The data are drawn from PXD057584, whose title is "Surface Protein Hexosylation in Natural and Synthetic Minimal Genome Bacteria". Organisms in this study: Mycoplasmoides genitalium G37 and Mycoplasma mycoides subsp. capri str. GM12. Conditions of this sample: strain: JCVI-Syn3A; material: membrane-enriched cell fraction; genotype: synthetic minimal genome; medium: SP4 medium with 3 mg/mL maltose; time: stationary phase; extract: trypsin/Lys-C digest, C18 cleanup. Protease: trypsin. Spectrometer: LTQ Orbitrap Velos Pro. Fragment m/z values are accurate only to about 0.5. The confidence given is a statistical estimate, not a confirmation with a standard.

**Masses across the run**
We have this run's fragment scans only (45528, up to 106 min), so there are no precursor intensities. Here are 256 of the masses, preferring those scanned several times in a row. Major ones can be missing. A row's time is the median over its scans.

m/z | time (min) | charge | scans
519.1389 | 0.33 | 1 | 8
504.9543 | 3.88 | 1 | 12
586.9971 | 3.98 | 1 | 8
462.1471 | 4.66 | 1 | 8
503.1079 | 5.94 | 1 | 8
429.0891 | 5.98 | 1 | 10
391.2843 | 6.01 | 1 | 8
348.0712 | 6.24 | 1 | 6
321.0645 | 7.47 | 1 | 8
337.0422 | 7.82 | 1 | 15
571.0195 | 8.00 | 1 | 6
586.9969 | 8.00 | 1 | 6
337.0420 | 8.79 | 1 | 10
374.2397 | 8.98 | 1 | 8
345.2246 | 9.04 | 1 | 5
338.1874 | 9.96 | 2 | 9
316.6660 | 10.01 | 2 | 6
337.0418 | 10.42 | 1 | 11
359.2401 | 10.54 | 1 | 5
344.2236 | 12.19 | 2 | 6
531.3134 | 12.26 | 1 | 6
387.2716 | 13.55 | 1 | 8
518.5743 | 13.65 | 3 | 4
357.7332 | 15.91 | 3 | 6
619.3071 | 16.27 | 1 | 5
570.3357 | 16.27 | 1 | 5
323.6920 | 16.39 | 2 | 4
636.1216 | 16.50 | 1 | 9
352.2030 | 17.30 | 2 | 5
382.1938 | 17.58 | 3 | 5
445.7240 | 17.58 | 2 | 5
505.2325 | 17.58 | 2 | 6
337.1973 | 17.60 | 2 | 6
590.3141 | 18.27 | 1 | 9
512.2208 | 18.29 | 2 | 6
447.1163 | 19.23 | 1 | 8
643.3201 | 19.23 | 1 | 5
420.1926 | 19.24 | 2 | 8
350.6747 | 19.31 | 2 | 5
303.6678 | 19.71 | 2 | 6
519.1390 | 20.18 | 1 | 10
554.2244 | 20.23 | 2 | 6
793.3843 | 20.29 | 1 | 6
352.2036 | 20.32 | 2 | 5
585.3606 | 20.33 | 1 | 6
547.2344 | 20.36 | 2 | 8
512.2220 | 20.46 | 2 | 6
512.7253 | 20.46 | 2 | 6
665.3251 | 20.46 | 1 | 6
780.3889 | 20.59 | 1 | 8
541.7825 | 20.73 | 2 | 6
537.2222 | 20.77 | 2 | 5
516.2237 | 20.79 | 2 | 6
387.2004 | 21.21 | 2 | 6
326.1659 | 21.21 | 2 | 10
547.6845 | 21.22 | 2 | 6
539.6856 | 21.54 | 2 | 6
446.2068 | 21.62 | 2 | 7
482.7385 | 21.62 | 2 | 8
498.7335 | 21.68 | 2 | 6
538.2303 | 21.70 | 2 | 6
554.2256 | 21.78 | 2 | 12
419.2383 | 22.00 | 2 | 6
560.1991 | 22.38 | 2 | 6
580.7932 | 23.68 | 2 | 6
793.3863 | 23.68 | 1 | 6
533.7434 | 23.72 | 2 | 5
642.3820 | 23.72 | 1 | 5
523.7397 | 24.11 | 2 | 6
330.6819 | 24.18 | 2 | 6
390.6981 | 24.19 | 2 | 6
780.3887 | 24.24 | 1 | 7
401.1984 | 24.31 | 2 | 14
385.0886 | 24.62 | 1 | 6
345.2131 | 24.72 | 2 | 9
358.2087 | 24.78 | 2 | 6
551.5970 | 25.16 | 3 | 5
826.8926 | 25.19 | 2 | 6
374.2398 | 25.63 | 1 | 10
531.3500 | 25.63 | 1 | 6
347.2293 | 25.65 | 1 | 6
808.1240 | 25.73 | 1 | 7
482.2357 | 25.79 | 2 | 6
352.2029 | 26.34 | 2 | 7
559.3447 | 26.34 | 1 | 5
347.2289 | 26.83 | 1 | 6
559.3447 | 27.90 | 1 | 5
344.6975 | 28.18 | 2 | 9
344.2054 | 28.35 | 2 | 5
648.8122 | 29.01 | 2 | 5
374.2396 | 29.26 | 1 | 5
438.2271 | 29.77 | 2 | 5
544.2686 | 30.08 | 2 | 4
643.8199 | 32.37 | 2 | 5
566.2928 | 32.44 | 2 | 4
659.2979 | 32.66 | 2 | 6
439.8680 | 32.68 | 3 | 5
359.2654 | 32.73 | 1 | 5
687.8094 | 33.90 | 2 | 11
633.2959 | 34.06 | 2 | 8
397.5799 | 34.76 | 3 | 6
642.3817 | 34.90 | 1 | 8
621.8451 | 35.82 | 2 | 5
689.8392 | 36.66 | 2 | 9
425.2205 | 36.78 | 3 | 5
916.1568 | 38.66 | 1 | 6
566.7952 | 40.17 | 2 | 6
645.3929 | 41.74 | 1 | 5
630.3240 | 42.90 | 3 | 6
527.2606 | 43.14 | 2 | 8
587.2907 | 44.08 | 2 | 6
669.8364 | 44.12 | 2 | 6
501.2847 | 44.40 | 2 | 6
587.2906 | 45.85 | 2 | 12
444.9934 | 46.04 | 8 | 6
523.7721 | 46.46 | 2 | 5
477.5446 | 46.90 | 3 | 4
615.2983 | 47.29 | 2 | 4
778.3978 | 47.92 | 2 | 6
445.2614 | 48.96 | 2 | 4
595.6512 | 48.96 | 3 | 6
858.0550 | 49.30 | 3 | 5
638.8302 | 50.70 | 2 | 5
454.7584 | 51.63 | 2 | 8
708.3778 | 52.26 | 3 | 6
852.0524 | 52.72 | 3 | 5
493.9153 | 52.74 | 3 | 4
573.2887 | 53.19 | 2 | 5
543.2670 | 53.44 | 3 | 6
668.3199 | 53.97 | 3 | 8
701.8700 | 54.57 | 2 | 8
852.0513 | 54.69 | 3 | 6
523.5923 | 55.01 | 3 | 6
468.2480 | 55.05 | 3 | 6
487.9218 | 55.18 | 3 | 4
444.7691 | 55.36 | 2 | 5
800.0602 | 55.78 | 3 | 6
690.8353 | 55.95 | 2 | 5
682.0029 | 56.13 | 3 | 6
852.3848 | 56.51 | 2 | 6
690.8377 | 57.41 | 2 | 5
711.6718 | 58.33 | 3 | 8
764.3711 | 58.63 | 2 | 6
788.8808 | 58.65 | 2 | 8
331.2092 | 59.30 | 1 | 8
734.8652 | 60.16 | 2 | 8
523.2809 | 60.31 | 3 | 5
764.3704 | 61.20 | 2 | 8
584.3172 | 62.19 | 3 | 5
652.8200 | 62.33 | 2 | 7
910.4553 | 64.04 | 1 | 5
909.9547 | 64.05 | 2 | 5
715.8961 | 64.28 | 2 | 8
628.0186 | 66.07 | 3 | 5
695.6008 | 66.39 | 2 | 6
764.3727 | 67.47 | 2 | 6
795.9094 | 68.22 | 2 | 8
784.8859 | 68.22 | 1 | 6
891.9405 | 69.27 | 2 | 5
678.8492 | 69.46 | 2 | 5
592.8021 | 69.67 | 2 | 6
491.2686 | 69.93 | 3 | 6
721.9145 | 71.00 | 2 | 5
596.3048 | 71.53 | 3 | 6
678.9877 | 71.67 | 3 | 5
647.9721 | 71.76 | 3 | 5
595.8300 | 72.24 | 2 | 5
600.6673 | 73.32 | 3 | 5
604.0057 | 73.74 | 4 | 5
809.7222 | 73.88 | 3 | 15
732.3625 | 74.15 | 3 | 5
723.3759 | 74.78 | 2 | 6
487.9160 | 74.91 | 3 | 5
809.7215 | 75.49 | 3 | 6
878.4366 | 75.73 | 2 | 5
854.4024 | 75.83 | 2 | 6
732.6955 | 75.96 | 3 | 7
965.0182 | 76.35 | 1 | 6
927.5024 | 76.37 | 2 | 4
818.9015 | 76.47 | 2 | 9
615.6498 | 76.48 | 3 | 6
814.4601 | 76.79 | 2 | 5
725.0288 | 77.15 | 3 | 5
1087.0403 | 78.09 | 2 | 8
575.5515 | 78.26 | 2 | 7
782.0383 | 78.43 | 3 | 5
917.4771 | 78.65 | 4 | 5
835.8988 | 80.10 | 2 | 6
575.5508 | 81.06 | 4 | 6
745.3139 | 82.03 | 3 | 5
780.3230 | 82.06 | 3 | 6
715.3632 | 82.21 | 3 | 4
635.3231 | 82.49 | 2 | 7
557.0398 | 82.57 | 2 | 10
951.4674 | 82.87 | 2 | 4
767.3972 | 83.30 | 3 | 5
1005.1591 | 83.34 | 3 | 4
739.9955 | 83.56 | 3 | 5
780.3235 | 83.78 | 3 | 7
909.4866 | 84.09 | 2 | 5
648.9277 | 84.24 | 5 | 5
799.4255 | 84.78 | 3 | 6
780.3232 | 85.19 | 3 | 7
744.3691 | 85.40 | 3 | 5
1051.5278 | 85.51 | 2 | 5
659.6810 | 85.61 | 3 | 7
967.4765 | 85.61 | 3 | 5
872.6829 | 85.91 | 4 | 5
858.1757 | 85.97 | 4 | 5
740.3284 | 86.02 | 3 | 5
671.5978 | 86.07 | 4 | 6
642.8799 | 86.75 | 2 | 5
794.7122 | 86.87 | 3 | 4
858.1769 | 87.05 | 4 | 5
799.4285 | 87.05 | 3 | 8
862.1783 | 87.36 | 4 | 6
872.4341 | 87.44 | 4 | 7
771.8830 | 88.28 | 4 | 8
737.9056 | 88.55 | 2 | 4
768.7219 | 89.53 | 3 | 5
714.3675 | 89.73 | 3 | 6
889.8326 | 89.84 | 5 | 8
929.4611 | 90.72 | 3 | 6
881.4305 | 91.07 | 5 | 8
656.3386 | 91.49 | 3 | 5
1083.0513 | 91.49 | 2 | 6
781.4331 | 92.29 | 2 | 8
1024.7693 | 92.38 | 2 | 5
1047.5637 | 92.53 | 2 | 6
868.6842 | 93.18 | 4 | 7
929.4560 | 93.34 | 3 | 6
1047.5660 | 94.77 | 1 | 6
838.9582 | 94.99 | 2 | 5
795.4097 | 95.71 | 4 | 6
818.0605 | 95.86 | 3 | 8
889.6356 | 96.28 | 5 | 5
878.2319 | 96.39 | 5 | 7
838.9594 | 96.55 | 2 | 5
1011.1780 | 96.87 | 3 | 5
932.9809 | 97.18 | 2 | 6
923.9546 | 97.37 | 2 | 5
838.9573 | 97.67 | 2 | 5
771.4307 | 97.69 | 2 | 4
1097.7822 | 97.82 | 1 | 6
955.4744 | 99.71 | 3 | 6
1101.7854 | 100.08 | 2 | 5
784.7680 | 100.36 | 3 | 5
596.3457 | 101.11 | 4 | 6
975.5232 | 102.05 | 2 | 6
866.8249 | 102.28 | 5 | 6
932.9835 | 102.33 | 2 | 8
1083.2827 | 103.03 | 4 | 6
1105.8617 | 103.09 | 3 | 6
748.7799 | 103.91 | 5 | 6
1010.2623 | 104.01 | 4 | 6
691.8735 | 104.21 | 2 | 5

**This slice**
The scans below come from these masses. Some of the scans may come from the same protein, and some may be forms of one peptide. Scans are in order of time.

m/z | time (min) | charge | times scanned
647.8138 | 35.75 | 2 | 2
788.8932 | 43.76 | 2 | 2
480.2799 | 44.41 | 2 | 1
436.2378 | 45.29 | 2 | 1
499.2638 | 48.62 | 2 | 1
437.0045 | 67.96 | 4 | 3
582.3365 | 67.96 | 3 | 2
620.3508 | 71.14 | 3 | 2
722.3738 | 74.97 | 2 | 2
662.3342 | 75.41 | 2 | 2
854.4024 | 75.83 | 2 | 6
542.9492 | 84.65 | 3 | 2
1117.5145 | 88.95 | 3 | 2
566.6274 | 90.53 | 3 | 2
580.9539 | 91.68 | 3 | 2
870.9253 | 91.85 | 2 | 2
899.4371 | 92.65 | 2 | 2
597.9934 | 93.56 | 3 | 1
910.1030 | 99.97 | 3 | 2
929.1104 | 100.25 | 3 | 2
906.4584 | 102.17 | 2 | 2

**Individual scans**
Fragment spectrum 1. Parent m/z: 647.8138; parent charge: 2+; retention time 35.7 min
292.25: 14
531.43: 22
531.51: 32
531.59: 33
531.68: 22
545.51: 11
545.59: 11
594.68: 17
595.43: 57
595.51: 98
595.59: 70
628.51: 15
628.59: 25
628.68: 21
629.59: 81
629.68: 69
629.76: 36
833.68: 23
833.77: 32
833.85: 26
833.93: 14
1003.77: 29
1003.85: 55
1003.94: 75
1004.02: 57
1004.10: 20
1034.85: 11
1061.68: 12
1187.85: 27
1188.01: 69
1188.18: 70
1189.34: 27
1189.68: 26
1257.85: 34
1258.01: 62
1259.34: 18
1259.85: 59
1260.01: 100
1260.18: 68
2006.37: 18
First choice: YQGLC(cam)QGQVNK
Conf.: 45%
Close rivals: something else (prob. 55%)
Protein: Ribosomal large subunit pseudouridine synthase B (rluB, A0AAE2EHD2, Mycoplasma mycoides), if the peptide is right
Fragment matches:
m/z 545.59: y5
m/z 833.77: y7
m/z 1003.94: y9
m/z 292.25: b2
m/z 1034.85: b9
m/z 594.68: a5

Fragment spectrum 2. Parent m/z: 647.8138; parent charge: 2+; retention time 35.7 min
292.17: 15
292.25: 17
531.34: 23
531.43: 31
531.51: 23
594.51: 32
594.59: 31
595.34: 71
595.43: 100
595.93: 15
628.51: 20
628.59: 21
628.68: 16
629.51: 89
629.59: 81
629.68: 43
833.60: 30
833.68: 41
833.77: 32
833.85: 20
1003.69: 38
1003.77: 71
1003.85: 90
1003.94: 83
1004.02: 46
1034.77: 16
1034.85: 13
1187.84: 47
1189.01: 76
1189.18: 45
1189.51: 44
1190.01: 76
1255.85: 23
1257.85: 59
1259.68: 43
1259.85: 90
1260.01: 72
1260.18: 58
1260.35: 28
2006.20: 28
First choice: YQGLC(cam)QGQVNK
Conf.: 40%
Close rivals: something else (prob. 60%)
Protein: Ribosomal large subunit pseudouridine synthase B (rluB, A0AAE2EHD2, Mycoplasma mycoides), if the peptide is right
Fragment matches:
m/z 833.68: y7
m/z 1003.85: y9
m/z 292.25: b2
m/z 1034.77: b9

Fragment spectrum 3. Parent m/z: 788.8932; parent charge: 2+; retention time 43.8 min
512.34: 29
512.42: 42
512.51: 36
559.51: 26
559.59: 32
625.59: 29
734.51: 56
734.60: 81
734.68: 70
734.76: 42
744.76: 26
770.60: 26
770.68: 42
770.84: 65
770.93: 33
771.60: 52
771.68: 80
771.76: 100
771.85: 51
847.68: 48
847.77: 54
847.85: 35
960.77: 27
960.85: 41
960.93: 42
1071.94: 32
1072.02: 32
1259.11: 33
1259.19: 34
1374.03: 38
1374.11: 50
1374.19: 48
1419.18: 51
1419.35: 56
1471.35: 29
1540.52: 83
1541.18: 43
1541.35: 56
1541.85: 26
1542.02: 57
First choice: SAGSSVQLLGKDDDGK
Conf.: 90%
Protein: Large ribosomal subunit protein uL2 (rplB, Q6MSM8, Mycoplasma mycoides)
Fragment matches:
m/z 734.60: y7
m/z 847.77: y8
m/z 960.93: y9
m/z 1419.18: y14
m/z 1259.11: b13
m/z 1374.11: b14

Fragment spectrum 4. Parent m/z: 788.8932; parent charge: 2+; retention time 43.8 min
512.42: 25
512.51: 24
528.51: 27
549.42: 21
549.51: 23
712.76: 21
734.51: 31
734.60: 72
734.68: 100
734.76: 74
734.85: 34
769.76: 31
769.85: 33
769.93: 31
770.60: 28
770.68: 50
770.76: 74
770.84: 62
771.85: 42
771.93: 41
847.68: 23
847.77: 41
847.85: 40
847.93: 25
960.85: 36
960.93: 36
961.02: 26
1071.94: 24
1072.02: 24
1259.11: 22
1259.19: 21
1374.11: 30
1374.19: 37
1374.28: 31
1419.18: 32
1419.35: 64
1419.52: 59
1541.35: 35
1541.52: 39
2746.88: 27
Same precursor as scan 3 and at about the same time. Recurring here: scan 3's b13, b14, y7, y8, y9 and y14.
First choice: SAGSSVQLLGKDDDGK
Conf.: 90%
Protein: Large ribosomal subunit protein uL2 (rplB, Q6MSM8, Mycoplasma mycoides)
Fragment matches:
m/z 549.51: y5
m/z 734.68: y7
m/z 847.77: y8
m/z 960.85: y9
m/z 1419.18: y14
m/z 1259.11: b13
m/z 1374.11: b14
m/z 1071.94: y10-NH3
m/z 712.76: b8-H2O

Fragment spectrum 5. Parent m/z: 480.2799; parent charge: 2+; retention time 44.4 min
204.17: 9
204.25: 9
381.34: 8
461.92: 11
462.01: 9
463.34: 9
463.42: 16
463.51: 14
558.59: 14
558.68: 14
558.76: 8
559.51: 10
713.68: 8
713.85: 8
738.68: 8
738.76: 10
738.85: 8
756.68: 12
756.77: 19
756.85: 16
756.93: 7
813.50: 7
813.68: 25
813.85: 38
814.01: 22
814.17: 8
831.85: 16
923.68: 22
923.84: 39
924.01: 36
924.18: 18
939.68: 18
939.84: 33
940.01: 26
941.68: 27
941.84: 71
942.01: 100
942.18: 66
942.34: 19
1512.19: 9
First choice: AGSSVQLLGK
Conf.: 50%
Close rivals: something else (prob. 50%)
Protein: Large ribosomal subunit protein uL2 (rplB, Q6MSM8, Mycoplasma mycoides), if the peptide is right
Fragment matches:
m/z 204.17: y2
m/z 558.68: y5
m/z 831.85: y8
m/z 756.77: b8
m/z 813.85: b9
m/z 738.76: b8-H2O

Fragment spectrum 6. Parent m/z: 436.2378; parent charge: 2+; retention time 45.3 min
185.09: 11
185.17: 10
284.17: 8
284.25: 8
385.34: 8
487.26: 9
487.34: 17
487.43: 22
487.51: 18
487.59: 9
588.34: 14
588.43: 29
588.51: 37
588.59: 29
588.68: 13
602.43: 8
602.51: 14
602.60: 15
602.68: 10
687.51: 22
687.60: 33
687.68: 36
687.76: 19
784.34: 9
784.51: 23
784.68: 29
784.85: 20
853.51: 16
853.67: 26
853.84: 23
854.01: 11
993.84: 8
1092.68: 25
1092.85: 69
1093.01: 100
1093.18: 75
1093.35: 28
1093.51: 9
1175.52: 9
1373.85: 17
First choice: SPVTPWGK
Conf.: 75%
Close rivals: something else (prob. 25%)
Protein: Large ribosomal subunit protein uL2 (rplB, Q6MSM8, Mycoplasma mycoides), if the peptide is right
Fragment matches:
m/z 487.43: y4
m/z 588.51: y5
m/z 687.68: y6
m/z 784.68: y7
m/z 185.09: b2
m/z 284.17: b3
m/z 385.34: b4

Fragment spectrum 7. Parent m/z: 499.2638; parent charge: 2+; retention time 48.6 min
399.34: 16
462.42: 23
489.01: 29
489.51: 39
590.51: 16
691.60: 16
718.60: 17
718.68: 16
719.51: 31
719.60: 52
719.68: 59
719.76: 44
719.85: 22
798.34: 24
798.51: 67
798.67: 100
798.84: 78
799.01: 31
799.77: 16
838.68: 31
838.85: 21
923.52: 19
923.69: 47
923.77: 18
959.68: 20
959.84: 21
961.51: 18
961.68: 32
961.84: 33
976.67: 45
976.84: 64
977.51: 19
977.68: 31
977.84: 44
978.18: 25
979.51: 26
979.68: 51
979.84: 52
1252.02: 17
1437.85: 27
First choice: DYSAVLTTK
Conf.: 35%
Close rivals: something else (prob. 65%)
Protein: Large ribosomal subunit protein uL2 (rplB, Q6MSM8, Mycoplasma mycoides), if the peptide is right
Fragment matches:
m/z 462.42: y4
m/z 719.68: y7

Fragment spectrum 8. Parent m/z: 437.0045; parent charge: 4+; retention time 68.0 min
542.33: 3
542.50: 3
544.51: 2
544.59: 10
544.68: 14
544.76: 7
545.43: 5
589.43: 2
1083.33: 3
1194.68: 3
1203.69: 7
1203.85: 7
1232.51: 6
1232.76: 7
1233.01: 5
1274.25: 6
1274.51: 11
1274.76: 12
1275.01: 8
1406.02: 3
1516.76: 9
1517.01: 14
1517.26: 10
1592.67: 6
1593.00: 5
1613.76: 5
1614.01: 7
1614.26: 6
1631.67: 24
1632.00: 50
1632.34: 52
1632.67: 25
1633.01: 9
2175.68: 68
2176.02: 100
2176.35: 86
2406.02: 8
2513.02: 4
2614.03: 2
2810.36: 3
First choice: no confident match

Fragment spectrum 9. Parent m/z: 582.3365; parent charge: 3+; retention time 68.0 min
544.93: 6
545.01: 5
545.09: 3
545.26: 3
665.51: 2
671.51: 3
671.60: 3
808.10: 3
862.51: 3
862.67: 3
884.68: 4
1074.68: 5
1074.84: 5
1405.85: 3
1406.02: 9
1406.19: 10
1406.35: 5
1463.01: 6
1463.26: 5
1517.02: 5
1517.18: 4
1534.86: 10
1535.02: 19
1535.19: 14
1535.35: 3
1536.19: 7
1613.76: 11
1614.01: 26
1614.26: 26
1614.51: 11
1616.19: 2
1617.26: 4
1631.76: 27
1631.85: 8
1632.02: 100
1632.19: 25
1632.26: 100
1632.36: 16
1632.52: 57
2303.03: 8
First choice: IPEGTLLHNVELKPGK
Conf.: 40%
Close rivals: something else (prob. 60%)
Protein: Large ribosomal subunit protein uL2 (rplB, Q6MSM8, Mycoplasma mycoides), if the peptide is right
Fragment matches:
m/z 671.51: y6
m/z 884.68: y8
m/z 1406.19: y13
m/z 1535.02: y14
m/z 1632.02: y15
m/z 544.93: y15³⁺
m/z 1074.84: b10
m/z 1517.02: y14-H2O
m/z 1614.01: y15-H2O

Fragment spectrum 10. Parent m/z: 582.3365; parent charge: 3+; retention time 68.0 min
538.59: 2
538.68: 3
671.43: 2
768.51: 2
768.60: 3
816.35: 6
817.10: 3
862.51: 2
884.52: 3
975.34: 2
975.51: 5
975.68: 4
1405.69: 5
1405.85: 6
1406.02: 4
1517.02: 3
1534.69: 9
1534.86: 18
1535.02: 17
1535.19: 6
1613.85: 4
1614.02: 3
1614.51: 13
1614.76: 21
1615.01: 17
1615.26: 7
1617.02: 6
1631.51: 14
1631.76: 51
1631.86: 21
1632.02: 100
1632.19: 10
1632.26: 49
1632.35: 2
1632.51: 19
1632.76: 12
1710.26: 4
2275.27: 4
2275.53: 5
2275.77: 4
First choice: IPEGTLLHNVELKPGK
Conf.: 65%
Close rivals: something else (prob. 35%)
Protein: Large ribosomal subunit protein uL2 (rplB, Q6MSM8, Mycoplasma mycoides), if the peptide is right
Fragment matches:
m/z 671.43: y6
m/z 884.52: y8
m/z 1405.85: y13
m/z 1534.86: y14
m/z 1632.02: y15
m/z 816.35: y15²⁺
m/z 975.51: b9
m/z 1517.02: y14-H2O
m/z 1613.85: y15-H2O
m/z 1615.01: y15-NH3

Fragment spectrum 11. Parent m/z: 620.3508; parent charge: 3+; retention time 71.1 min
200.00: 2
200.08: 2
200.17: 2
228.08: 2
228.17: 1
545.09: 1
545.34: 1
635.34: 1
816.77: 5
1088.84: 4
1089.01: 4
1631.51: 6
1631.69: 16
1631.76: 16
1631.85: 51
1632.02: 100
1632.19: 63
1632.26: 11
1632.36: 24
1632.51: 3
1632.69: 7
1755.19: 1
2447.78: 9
First choice: NIPEGTLLHNVELKPGK
Conf.: 60%
Close rivals: something else (prob. 40%)
Protein: Large ribosomal subunit protein uL2 (rplB, Q6MSM8, Mycoplasma mycoides), if the peptide is right
Fragment matches:
m/z 1632.02: y15
m/z 816.77: y15²⁺
m/z 228.08: b2
m/z 200.08: a2

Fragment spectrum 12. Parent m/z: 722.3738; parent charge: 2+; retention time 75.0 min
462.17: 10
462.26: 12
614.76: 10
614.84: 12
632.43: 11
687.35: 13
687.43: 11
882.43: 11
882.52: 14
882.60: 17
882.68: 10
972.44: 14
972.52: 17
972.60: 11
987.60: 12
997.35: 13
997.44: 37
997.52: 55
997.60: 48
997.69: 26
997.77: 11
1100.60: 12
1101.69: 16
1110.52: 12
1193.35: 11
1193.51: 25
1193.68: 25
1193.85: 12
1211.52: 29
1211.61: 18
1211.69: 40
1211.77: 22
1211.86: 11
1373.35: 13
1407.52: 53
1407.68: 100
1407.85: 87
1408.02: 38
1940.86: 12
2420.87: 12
First choice: MTTIDYSAVLTTK
Conf.: 90%
Protein: Large ribosomal subunit protein uL2 (rplB, Q6MSM8, Mycoplasma mycoides)
Fragment matches:
m/z 462.26: y4
m/z 632.43: y6
m/z 882.60: y8
m/z 997.52: y9
m/z 1110.52: y10
m/z 1211.69: y11
m/z 1193.68: y11-H2O

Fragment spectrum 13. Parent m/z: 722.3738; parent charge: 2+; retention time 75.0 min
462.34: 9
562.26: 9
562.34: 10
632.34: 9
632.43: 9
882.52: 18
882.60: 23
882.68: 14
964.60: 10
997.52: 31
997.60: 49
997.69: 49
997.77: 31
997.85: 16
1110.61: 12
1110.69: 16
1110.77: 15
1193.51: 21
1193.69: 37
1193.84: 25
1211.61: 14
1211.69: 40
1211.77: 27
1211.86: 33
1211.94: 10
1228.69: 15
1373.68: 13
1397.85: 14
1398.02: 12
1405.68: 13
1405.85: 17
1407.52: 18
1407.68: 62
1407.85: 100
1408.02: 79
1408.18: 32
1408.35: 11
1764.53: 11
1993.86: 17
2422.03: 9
The same precursor as scan 12 and at about the same time. The peaks in common include that scan's y4, y6, y8, y9, y10 and y11.
First choice: MTTIDYSAVLTTK
Conf.: 90%
Protein: Large ribosomal subunit protein uL2 (rplB, Q6MSM8, Mycoplasma mycoides)
Fragment matches:
m/z 462.34: y4
m/z 632.43: y6
m/z 882.60: y8
m/z 997.69: y9
m/z 1110.69: y10
m/z 1211.69: y11
m/z 562.34: b5
m/z 1193.84: y11-H2O
m/z 964.60: b9-H2O

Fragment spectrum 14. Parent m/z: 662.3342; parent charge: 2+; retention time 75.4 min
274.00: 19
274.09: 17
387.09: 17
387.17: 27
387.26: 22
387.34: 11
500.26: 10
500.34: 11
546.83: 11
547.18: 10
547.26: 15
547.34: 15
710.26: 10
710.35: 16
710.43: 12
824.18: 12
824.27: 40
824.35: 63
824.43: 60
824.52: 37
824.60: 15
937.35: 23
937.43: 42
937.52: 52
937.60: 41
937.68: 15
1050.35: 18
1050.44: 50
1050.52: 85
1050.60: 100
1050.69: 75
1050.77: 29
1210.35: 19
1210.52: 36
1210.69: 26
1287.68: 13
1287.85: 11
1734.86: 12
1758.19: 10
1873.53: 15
First choice: IC(cam)LINYVDGEK
Conf.: 99%
Protein: Large ribosomal subunit protein uL2 (rplB, Q6MSM8, Mycoplasma mycoides)
Fragment matches:
m/z 547.34: y5
m/z 710.35: y6
m/z 824.35: y7
m/z 937.52: y8
m/z 1050.60: y9
m/z 1210.52: y10
m/z 274.00: b2
m/z 387.17: b3
m/z 500.34: b4

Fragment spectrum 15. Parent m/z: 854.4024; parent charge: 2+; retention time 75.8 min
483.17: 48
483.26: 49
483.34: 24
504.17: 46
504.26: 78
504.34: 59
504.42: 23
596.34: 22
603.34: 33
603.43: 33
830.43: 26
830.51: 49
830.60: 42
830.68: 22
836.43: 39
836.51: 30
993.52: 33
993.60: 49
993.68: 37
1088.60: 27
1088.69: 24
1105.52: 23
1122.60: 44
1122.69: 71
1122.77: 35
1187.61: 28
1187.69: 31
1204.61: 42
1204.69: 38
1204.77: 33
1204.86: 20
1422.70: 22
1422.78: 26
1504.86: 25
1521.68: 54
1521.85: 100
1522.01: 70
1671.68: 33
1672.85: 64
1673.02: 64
First choice: GEVGNEEYNLVNWGK
Conf.: 99%
Protein: Large ribosomal subunit protein uL2 (rplB, Q6MSM8, Mycoplasma mycoides)
Fragment matches:
m/z 504.26: y4
m/z 603.43: y5
m/z 830.51: y7
m/z 993.60: y8
m/z 1122.69: y9
m/z 1422.78: y12
m/z 1521.85: y13
m/z 1105.52: b10
m/z 1204.61: b11
m/z 1088.60: b10-NH3
m/z 1187.61: b11-NH3
m/z 1504.86: b13 or y13-NH3

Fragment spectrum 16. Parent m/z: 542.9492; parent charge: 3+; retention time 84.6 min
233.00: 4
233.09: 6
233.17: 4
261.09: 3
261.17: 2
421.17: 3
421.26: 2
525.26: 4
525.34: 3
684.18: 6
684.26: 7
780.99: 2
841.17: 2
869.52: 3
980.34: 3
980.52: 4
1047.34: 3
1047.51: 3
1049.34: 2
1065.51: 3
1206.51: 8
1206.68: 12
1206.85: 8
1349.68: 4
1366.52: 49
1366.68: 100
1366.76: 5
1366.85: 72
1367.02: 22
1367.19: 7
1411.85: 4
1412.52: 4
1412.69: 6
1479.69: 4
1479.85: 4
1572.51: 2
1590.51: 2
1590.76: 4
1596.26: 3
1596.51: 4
First choice: no confident match

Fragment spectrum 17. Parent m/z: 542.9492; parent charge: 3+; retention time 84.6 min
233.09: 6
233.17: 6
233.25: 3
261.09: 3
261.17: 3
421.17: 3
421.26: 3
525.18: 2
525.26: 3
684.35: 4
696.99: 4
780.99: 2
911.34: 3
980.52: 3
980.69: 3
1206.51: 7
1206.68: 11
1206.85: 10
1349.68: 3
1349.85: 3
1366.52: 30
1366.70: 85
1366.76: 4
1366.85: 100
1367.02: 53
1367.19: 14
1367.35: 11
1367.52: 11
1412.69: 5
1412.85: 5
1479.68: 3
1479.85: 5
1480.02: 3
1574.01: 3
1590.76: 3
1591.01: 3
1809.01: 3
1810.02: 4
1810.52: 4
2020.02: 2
First choice: not identified

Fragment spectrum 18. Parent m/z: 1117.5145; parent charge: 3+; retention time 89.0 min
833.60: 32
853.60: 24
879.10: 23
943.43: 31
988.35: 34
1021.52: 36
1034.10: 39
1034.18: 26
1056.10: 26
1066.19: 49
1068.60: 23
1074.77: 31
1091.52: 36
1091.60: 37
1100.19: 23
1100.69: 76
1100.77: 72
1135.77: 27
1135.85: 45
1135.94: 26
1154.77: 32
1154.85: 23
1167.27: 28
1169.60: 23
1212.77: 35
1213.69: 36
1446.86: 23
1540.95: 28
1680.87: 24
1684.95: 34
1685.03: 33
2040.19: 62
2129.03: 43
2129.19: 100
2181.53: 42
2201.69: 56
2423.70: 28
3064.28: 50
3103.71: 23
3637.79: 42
First choice: unidentified

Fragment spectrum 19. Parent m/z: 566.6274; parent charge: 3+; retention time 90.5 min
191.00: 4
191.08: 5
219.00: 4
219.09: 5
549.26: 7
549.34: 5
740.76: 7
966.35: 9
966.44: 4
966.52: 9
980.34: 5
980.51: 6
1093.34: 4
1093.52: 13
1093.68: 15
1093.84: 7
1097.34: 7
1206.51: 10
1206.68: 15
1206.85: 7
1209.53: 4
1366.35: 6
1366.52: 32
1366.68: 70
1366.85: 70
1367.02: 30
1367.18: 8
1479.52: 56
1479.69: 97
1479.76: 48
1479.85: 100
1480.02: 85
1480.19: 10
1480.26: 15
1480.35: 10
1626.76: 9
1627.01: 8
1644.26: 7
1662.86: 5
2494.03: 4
First choice: AFIC(cam)LINYVDGEKR
Conf.: 99%
Protein: Large ribosomal subunit protein uL2 (rplB, Q6MSM8, Mycoplasma mycoides)
Fragment matches:
m/z 980.51: y8
m/z 1093.68: y9
m/z 1206.68: y10
m/z 1366.68: y11
m/z 1479.85: y12
m/z 740.76: y12²⁺
m/z 1626.76: y13
m/z 219.09: b2
m/z 1209.53: b10
m/z 191.08: a2

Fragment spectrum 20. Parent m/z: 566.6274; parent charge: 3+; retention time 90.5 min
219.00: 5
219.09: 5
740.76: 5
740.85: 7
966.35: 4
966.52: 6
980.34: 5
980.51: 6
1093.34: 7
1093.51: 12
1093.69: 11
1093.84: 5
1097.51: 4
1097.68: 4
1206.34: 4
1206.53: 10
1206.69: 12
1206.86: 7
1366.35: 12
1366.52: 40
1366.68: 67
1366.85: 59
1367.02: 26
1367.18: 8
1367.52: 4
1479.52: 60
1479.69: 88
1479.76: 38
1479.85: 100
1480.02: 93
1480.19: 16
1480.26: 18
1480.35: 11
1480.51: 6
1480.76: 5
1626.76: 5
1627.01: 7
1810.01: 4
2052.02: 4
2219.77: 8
Same precursor as scan 19 and at about the same time. Recurring here: that scan's b2, y8, y9, y10, y11, y12, y12²⁺ and y13.
First choice: AFIC(cam)LINYVDGEKR
Conf.: 50%
Close rivals: something else (prob. 50%)
Protein: Large ribosomal subunit protein uL2 (rplB, Q6MSM8, Mycoplasma mycoides), if the peptide is right
Fragment matches:
m/z 980.51: y8
m/z 1093.51: y9
m/z 1206.69: y10
m/z 1366.68: y11
m/z 1479.85: y12
m/z 740.85: y12²⁺
m/z 1627.01: y13
m/z 219.09: b2

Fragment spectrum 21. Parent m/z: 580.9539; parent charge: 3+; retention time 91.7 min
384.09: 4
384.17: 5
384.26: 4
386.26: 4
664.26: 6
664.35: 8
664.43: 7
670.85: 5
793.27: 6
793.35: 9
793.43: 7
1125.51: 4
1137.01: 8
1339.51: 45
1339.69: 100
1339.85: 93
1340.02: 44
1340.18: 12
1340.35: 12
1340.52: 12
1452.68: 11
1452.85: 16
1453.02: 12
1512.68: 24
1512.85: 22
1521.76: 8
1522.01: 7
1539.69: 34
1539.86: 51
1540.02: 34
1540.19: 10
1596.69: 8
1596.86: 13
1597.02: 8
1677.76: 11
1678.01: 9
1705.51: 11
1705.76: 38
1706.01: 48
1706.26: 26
First choice: DIFGTISTIEYDPNR
Conf.: 90%
Protein: Large ribosomal subunit protein uL2 (rplB, Q6MSM8, Mycoplasma mycoides)
Fragment matches:
m/z 386.26: y3
m/z 664.35: y5
m/z 793.35: y6
m/z 1512.68: y13
m/z 1452.85: b13

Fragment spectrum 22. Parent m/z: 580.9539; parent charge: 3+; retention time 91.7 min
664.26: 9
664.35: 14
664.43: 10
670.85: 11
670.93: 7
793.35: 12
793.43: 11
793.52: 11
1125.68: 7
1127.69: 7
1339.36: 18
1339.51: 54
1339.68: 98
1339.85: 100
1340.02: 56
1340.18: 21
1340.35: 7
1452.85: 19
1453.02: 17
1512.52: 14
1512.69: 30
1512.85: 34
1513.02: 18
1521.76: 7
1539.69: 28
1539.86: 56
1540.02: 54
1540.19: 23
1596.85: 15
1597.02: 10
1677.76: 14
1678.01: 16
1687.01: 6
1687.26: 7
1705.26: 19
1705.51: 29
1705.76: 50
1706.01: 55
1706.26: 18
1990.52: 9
Same precursor as scan 21 and at about the same time. Recurring here: that scan's b13, y5, y6 and y13.
First choice: DIFGTISTIEYDPNR
Conf.: 90%
Protein: Large ribosomal subunit protein uL2 (rplB, Q6MSM8, Mycoplasma mycoides)
Fragment matches:
m/z 664.35: y5
m/z 793.35: y6
m/z 1512.85: y13
m/z 1452.85: b13

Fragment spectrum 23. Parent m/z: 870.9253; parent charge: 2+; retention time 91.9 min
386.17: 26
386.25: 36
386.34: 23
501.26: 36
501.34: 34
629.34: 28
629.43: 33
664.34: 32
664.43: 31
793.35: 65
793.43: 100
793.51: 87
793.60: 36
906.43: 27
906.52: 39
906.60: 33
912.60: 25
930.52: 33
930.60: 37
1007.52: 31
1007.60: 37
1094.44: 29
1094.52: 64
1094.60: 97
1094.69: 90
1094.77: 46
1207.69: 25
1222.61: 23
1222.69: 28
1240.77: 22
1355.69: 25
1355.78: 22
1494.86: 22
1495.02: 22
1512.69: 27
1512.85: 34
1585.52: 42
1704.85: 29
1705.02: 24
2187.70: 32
The same neutral mass as scan 21, at another charge and at about the same time. Shared peaks include that scan's y3, y5, y6 and y13.
First choice: DIFGTISTIEYDPNR
Conf.: 99%
Protein: Large ribosomal subunit protein uL2 (rplB, Q6MSM8, Mycoplasma mycoides)
Fragment matches:
m/z 386.25: y3
m/z 501.26: y4
m/z 664.34: y5
m/z 793.43: y6
m/z 906.52: y7
m/z 1007.60: y8
m/z 1094.60: y9
m/z 1207.69: y10
m/z 1512.85: y13
m/z 1240.77: b11
m/z 1355.69: b12
m/z 1494.86: y13-H2O
m/z 629.43: b6-H2O
m/z 930.60: b9-H2O
m/z 1222.69: b11-H2O

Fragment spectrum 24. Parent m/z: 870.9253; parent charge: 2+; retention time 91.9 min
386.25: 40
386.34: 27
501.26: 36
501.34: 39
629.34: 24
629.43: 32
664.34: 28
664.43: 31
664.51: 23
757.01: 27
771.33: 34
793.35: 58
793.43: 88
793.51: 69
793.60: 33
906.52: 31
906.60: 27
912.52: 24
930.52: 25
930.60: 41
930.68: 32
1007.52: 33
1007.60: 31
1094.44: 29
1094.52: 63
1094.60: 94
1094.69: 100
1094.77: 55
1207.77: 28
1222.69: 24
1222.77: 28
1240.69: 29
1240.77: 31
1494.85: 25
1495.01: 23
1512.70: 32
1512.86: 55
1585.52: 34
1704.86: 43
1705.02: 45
Same precursor as scan 23 and at about the same time. Recurring here: that scan's y4, y5, y6, y7, y8, y9, y10 and y13.
First choice: DIFGTISTIEYDPNR
Conf.: 99%
Protein: Large ribosomal subunit protein uL2 (rplB, Q6MSM8, Mycoplasma mycoides)
Fragment matches:
m/z 386.25: y3
m/z 501.34: y4
m/z 664.43: y5
m/z 793.43: y6
m/z 906.52: y7
m/z 1007.52: y8
m/z 1094.69: y9
m/z 1207.77: y10
m/z 1512.86: y13
m/z 757.01: y13²⁺
m/z 1240.77: b11
m/z 1494.85: y13-H2O
m/z 629.43: b6-H2O
m/z 930.60: b9-H2O
m/z 1222.77: b11-H2O

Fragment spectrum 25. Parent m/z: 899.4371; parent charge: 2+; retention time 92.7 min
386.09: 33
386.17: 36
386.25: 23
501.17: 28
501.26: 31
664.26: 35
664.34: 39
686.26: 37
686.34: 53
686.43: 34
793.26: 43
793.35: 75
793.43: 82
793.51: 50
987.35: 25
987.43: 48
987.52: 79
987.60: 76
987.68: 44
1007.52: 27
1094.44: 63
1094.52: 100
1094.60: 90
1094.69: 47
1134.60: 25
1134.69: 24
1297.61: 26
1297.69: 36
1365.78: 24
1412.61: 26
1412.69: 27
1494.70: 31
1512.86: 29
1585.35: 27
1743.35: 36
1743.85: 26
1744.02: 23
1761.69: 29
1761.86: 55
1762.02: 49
Relative to scan 21, the neutral mass is about 57.02 Da heavier. The peaks in common include that scan's y3, y5, y6 and y13.
First choice: (cam)-DIFGTISTIEYDPNR
Conf.: 65%
Close rivals: D(cam)IFGTISTIEYDPNR (prob. 5%); something else (prob. 30%)
These differ only in where the modification sits.
Protein: Large ribosomal subunit protein uL2 (rplB, Q6MSM8, Mycoplasma mycoides), if the peptide is right
Fragment matches, assuming the first:
m/z 386.17: y3
m/z 501.26: y4
m/z 664.34: y5
m/z 793.43: y6
m/z 1007.52: y8
m/z 1094.52: y9
m/z 1365.78: y12
m/z 1512.86: y13
m/z 1134.60: b10
m/z 1297.69: b11
m/z 1412.69: b12
m/z 686.34: b6-H2O
m/z 987.52: b9-H2O

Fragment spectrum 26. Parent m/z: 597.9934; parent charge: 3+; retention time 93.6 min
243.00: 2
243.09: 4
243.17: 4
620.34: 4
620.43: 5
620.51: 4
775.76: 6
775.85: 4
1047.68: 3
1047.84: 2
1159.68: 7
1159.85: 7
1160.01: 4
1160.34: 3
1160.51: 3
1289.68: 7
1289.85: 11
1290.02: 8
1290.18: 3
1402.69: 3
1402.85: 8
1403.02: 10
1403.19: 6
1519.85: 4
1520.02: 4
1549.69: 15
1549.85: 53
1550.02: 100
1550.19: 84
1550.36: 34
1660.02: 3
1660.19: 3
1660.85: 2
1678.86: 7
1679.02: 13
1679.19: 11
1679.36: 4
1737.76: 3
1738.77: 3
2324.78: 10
First choice: IEFLEIADLKPGQYR
Conf.: 99%
Protein: Ribosomal large subunit pseudouridine synthase B (rluB, A0AAE2EHD2, Mycoplasma mycoides)
Fragment matches:
m/z 620.43: y5
m/z 1047.68: y9
m/z 1289.85: y11
m/z 1403.02: y12
m/z 1550.02: y13
m/z 775.76: y13²⁺
m/z 1679.02: y14
m/z 243.09: b2

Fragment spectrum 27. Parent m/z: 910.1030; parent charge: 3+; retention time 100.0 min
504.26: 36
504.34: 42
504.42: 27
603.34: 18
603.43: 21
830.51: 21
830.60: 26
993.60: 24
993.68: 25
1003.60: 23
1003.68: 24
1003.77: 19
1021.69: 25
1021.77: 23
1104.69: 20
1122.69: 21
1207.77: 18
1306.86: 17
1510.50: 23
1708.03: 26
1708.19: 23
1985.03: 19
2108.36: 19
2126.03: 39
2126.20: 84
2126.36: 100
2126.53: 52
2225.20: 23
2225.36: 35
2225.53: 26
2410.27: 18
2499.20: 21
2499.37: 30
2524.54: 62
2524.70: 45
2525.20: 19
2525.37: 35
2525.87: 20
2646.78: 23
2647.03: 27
Compared with scan 15, the neutral mass is about 1020.50 Da heavier. Recurring here: scan 15's y4, y5, y7, y8 and y9. Shifted by that mass: scan 15's b10 to 2126.36 (b19 here), b11 to 2225.36 (b20 here).
First choice: VLAEC(cam)YATIGEVGNEEYNLVNWGK
Conf.: 90%
Protein: Large ribosomal subunit protein uL2 (rplB, Q6MSM8, Mycoplasma mycoides)
Fragment matches:
m/z 504.34: y4
m/z 603.43: y5
m/z 830.60: y7
m/z 993.68: y8
m/z 1122.69: y9
m/z 1708.03: y15
m/z 1021.69: b9
m/z 1207.77: b11
m/z 1306.86: b12
m/z 2126.36: b19
m/z 2225.36: b20
m/z 2525.20: b22
m/z 2499.37: y22-NH3
m/z 1003.68: b9-H2O

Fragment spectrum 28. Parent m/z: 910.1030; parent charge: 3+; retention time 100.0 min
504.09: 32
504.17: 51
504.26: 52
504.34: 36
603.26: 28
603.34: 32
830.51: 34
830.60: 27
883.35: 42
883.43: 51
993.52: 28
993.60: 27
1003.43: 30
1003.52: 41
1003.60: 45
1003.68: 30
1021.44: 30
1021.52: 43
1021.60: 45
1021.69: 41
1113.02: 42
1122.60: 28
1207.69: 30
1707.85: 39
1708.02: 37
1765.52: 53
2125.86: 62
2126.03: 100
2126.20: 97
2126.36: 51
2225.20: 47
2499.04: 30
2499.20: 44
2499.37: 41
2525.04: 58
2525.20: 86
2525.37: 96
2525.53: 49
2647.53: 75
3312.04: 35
The same precursor as scan 27 and at about the same time. Shared peaks include that scan's b20, b22, y4, y5, y7, y8, y9 and y15.
First choice: VLAEC(cam)YATIGEVGNEEYNLVNWGK
Conf.: 90%
Protein: Large ribosomal subunit protein uL2 (rplB, Q6MSM8, Mycoplasma mycoides)
Fragment matches:
m/z 504.26: y4
m/z 603.34: y5
m/z 830.51: y7
m/z 993.52: y8
m/z 1122.60: y9
m/z 1707.85: y15
m/z 1021.60: b9
m/z 1207.69: b11
m/z 2126.03: b19
m/z 2225.20: b20
m/z 1113.02: b20²⁺
m/z 2525.37: b22
m/z 1003.60: b9-H2O

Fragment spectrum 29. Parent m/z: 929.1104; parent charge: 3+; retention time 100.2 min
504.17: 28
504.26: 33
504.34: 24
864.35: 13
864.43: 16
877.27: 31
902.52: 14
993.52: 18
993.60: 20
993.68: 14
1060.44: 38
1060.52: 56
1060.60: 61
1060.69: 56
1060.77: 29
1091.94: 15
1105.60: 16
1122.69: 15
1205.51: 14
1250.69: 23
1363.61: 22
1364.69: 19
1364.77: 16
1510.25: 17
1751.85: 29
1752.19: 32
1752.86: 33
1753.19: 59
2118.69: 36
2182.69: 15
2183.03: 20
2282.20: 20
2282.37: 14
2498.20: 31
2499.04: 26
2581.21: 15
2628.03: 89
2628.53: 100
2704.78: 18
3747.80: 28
First choice: (cam)-VLAEC(cam)YATIGEVGNEEYNLVNWGK
Conf.: 35%
Close rivals: something else (prob. 65%)
Protein: Large ribosomal subunit protein uL2 (rplB, Q6MSM8, Mycoplasma mycoides), if the peptide is right
Fragment matches:
m/z 504.26: y4
m/z 993.60: y8
m/z 1122.69: y9
m/z 864.43: b7
m/z 1363.61: b12
m/z 2183.03: b19
m/z 1091.94: b19²⁺
m/z 2282.20: b20
m/z 1105.60: y9-NH3
m/z 1060.60: b9-H2O
m/z 1364.69: b12 13C

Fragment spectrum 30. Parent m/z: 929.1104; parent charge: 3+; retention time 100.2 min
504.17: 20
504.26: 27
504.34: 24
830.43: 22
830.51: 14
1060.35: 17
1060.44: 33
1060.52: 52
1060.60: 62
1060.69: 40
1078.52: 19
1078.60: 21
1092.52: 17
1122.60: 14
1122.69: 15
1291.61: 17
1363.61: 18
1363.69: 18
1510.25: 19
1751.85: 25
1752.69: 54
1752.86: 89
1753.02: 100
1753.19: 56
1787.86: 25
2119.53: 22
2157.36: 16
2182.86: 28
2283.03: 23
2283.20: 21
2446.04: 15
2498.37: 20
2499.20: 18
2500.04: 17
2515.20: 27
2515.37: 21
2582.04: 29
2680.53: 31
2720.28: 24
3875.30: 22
First choice: (cam)-VLAEC(cam)YATIGEVGNEEYNLVNWGK
Conf.: 35%
Close rivals: something else (prob. 65%)
Protein: Large ribosomal subunit protein uL2 (rplB, Q6MSM8, Mycoplasma mycoides), if the peptide is right
Fragment matches:
m/z 504.26: y4
m/z 830.43: y7
m/z 1122.69: y9
m/z 1363.61: b12
m/z 2182.86: b19
m/z 2582.04: b22
m/z 1291.61: b22²⁺
m/z 1060.60: b9-H2O
m/z 1078.52: b9 or y19²⁺

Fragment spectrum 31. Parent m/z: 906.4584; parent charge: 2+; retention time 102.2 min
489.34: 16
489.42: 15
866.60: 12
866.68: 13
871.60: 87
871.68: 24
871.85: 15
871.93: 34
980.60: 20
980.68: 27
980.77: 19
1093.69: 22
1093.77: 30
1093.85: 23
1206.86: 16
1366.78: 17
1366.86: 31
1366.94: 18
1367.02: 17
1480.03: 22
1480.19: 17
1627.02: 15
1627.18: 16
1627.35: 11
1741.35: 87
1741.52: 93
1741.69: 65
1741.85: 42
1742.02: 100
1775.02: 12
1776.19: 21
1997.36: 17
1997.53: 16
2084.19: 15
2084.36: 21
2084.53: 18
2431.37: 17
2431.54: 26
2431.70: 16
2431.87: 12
Relative to scan 19, the neutral mass is about 114.04 Da heavier. The peaks in common include that scan's y8, y9, y10, y11, y12 and y13.
First choice: NAFIC(cam)LINYVDGEKR
Conf.: 90%
Protein: Large ribosomal subunit protein uL2 (rplB, Q6MSM8, Mycoplasma mycoides)
Fragment matches:
m/z 489.34: y4
m/z 866.68: y7
m/z 980.68: y8
m/z 1093.77: y9
m/z 1206.86: y10
m/z 1366.86: y11
m/z 1480.03: y12
m/z 1627.18: y13

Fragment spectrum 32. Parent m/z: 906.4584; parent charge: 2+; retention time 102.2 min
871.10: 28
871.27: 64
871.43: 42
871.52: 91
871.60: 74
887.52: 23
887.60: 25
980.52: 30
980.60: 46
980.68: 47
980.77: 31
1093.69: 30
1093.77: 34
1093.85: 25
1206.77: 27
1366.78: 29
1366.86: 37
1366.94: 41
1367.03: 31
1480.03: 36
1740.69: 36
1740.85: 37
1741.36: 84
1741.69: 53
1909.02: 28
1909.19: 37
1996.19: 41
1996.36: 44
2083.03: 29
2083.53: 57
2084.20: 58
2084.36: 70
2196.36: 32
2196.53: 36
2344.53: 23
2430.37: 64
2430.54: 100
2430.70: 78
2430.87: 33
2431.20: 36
Same precursor as scan 31 and at about the same time. The peaks in common include that scan's y8, y9, y10, y11 and y12.
First choice: NAFIC(cam)LINYVDGEKR
Conf.: 90%
Protein: Large ribosomal subunit protein uL2 (rplB, Q6MSM8, Mycoplasma mycoides)
Fragment matches:
m/z 980.68: y8
m/z 1093.77: y9
m/z 1206.77: y10
m/z 1366.94: y11
m/z 1480.03: y12

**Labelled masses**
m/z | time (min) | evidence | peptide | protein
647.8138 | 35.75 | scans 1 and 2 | YQGLC(cam)QGQVNK (only a guess) | rluB, if the peptide is right
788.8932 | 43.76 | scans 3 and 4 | SAGSSVQLLGKDDDGK | rplB
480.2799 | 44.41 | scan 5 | AGSSVQLLGK (uncertain) | rplB, if the peptide is right
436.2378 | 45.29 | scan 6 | SPVTPWGK (uncertain) | rplB, if the peptide is right
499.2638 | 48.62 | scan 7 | DYSAVLTTK (only a guess) | rplB, if the peptide is right
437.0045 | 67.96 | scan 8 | not assigned | -
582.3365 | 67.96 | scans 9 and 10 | IPEGTLLHNVELKPGK (uncertain) | rplB, if the peptide is right
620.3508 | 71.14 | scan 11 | NIPEGTLLHNVELKPGK (uncertain) | rplB, if the peptide is right
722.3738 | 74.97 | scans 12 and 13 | MTTIDYSAVLTTK | rplB
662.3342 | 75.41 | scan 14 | IC(cam)LINYVDGEK | rplB
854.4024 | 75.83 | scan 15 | GEVGNEEYNLVNWGK | rplB
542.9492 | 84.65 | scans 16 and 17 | not assigned | -
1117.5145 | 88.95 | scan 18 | not assigned | -
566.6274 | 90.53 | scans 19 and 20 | AFIC(cam)LINYVDGEKR | rplB
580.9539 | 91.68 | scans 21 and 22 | DIFGTISTIEYDPNR | rplB
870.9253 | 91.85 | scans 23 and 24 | DIFGTISTIEYDPNR | rplB
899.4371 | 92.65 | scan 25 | (cam)-DIFGTISTIEYDPNR (uncertain) | rplB, if the peptide is right
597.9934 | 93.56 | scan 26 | IEFLEIADLKPGQYR | rluB
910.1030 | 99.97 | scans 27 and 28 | VLAEC(cam)YATIGEVGNEEYNLVNWGK | rplB
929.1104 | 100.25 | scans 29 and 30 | (cam)-VLAEC(cam)YATIGEVGNEEYNLVNWGK (only a guess) | rplB, if the peptide is right
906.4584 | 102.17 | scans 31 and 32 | NAFIC(cam)LINYVDGEKR | rplB

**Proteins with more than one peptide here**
- Scans 3, 4, 12, 13, 14, 15, 19, 21, 22, 23, 24, 27, 28, 31 and 32: 8 peptides of Large ribosomal subunit protein uL2 (rplB, Q6MSM8, Mycoplasma mycoides). These scans cover residues 16-28, 75-104, 159-174 and 188-211 of its 282 residues. Scans 5, 6, 7, 9, 10, 11, 20, 25, 29 and 30 may belong here too.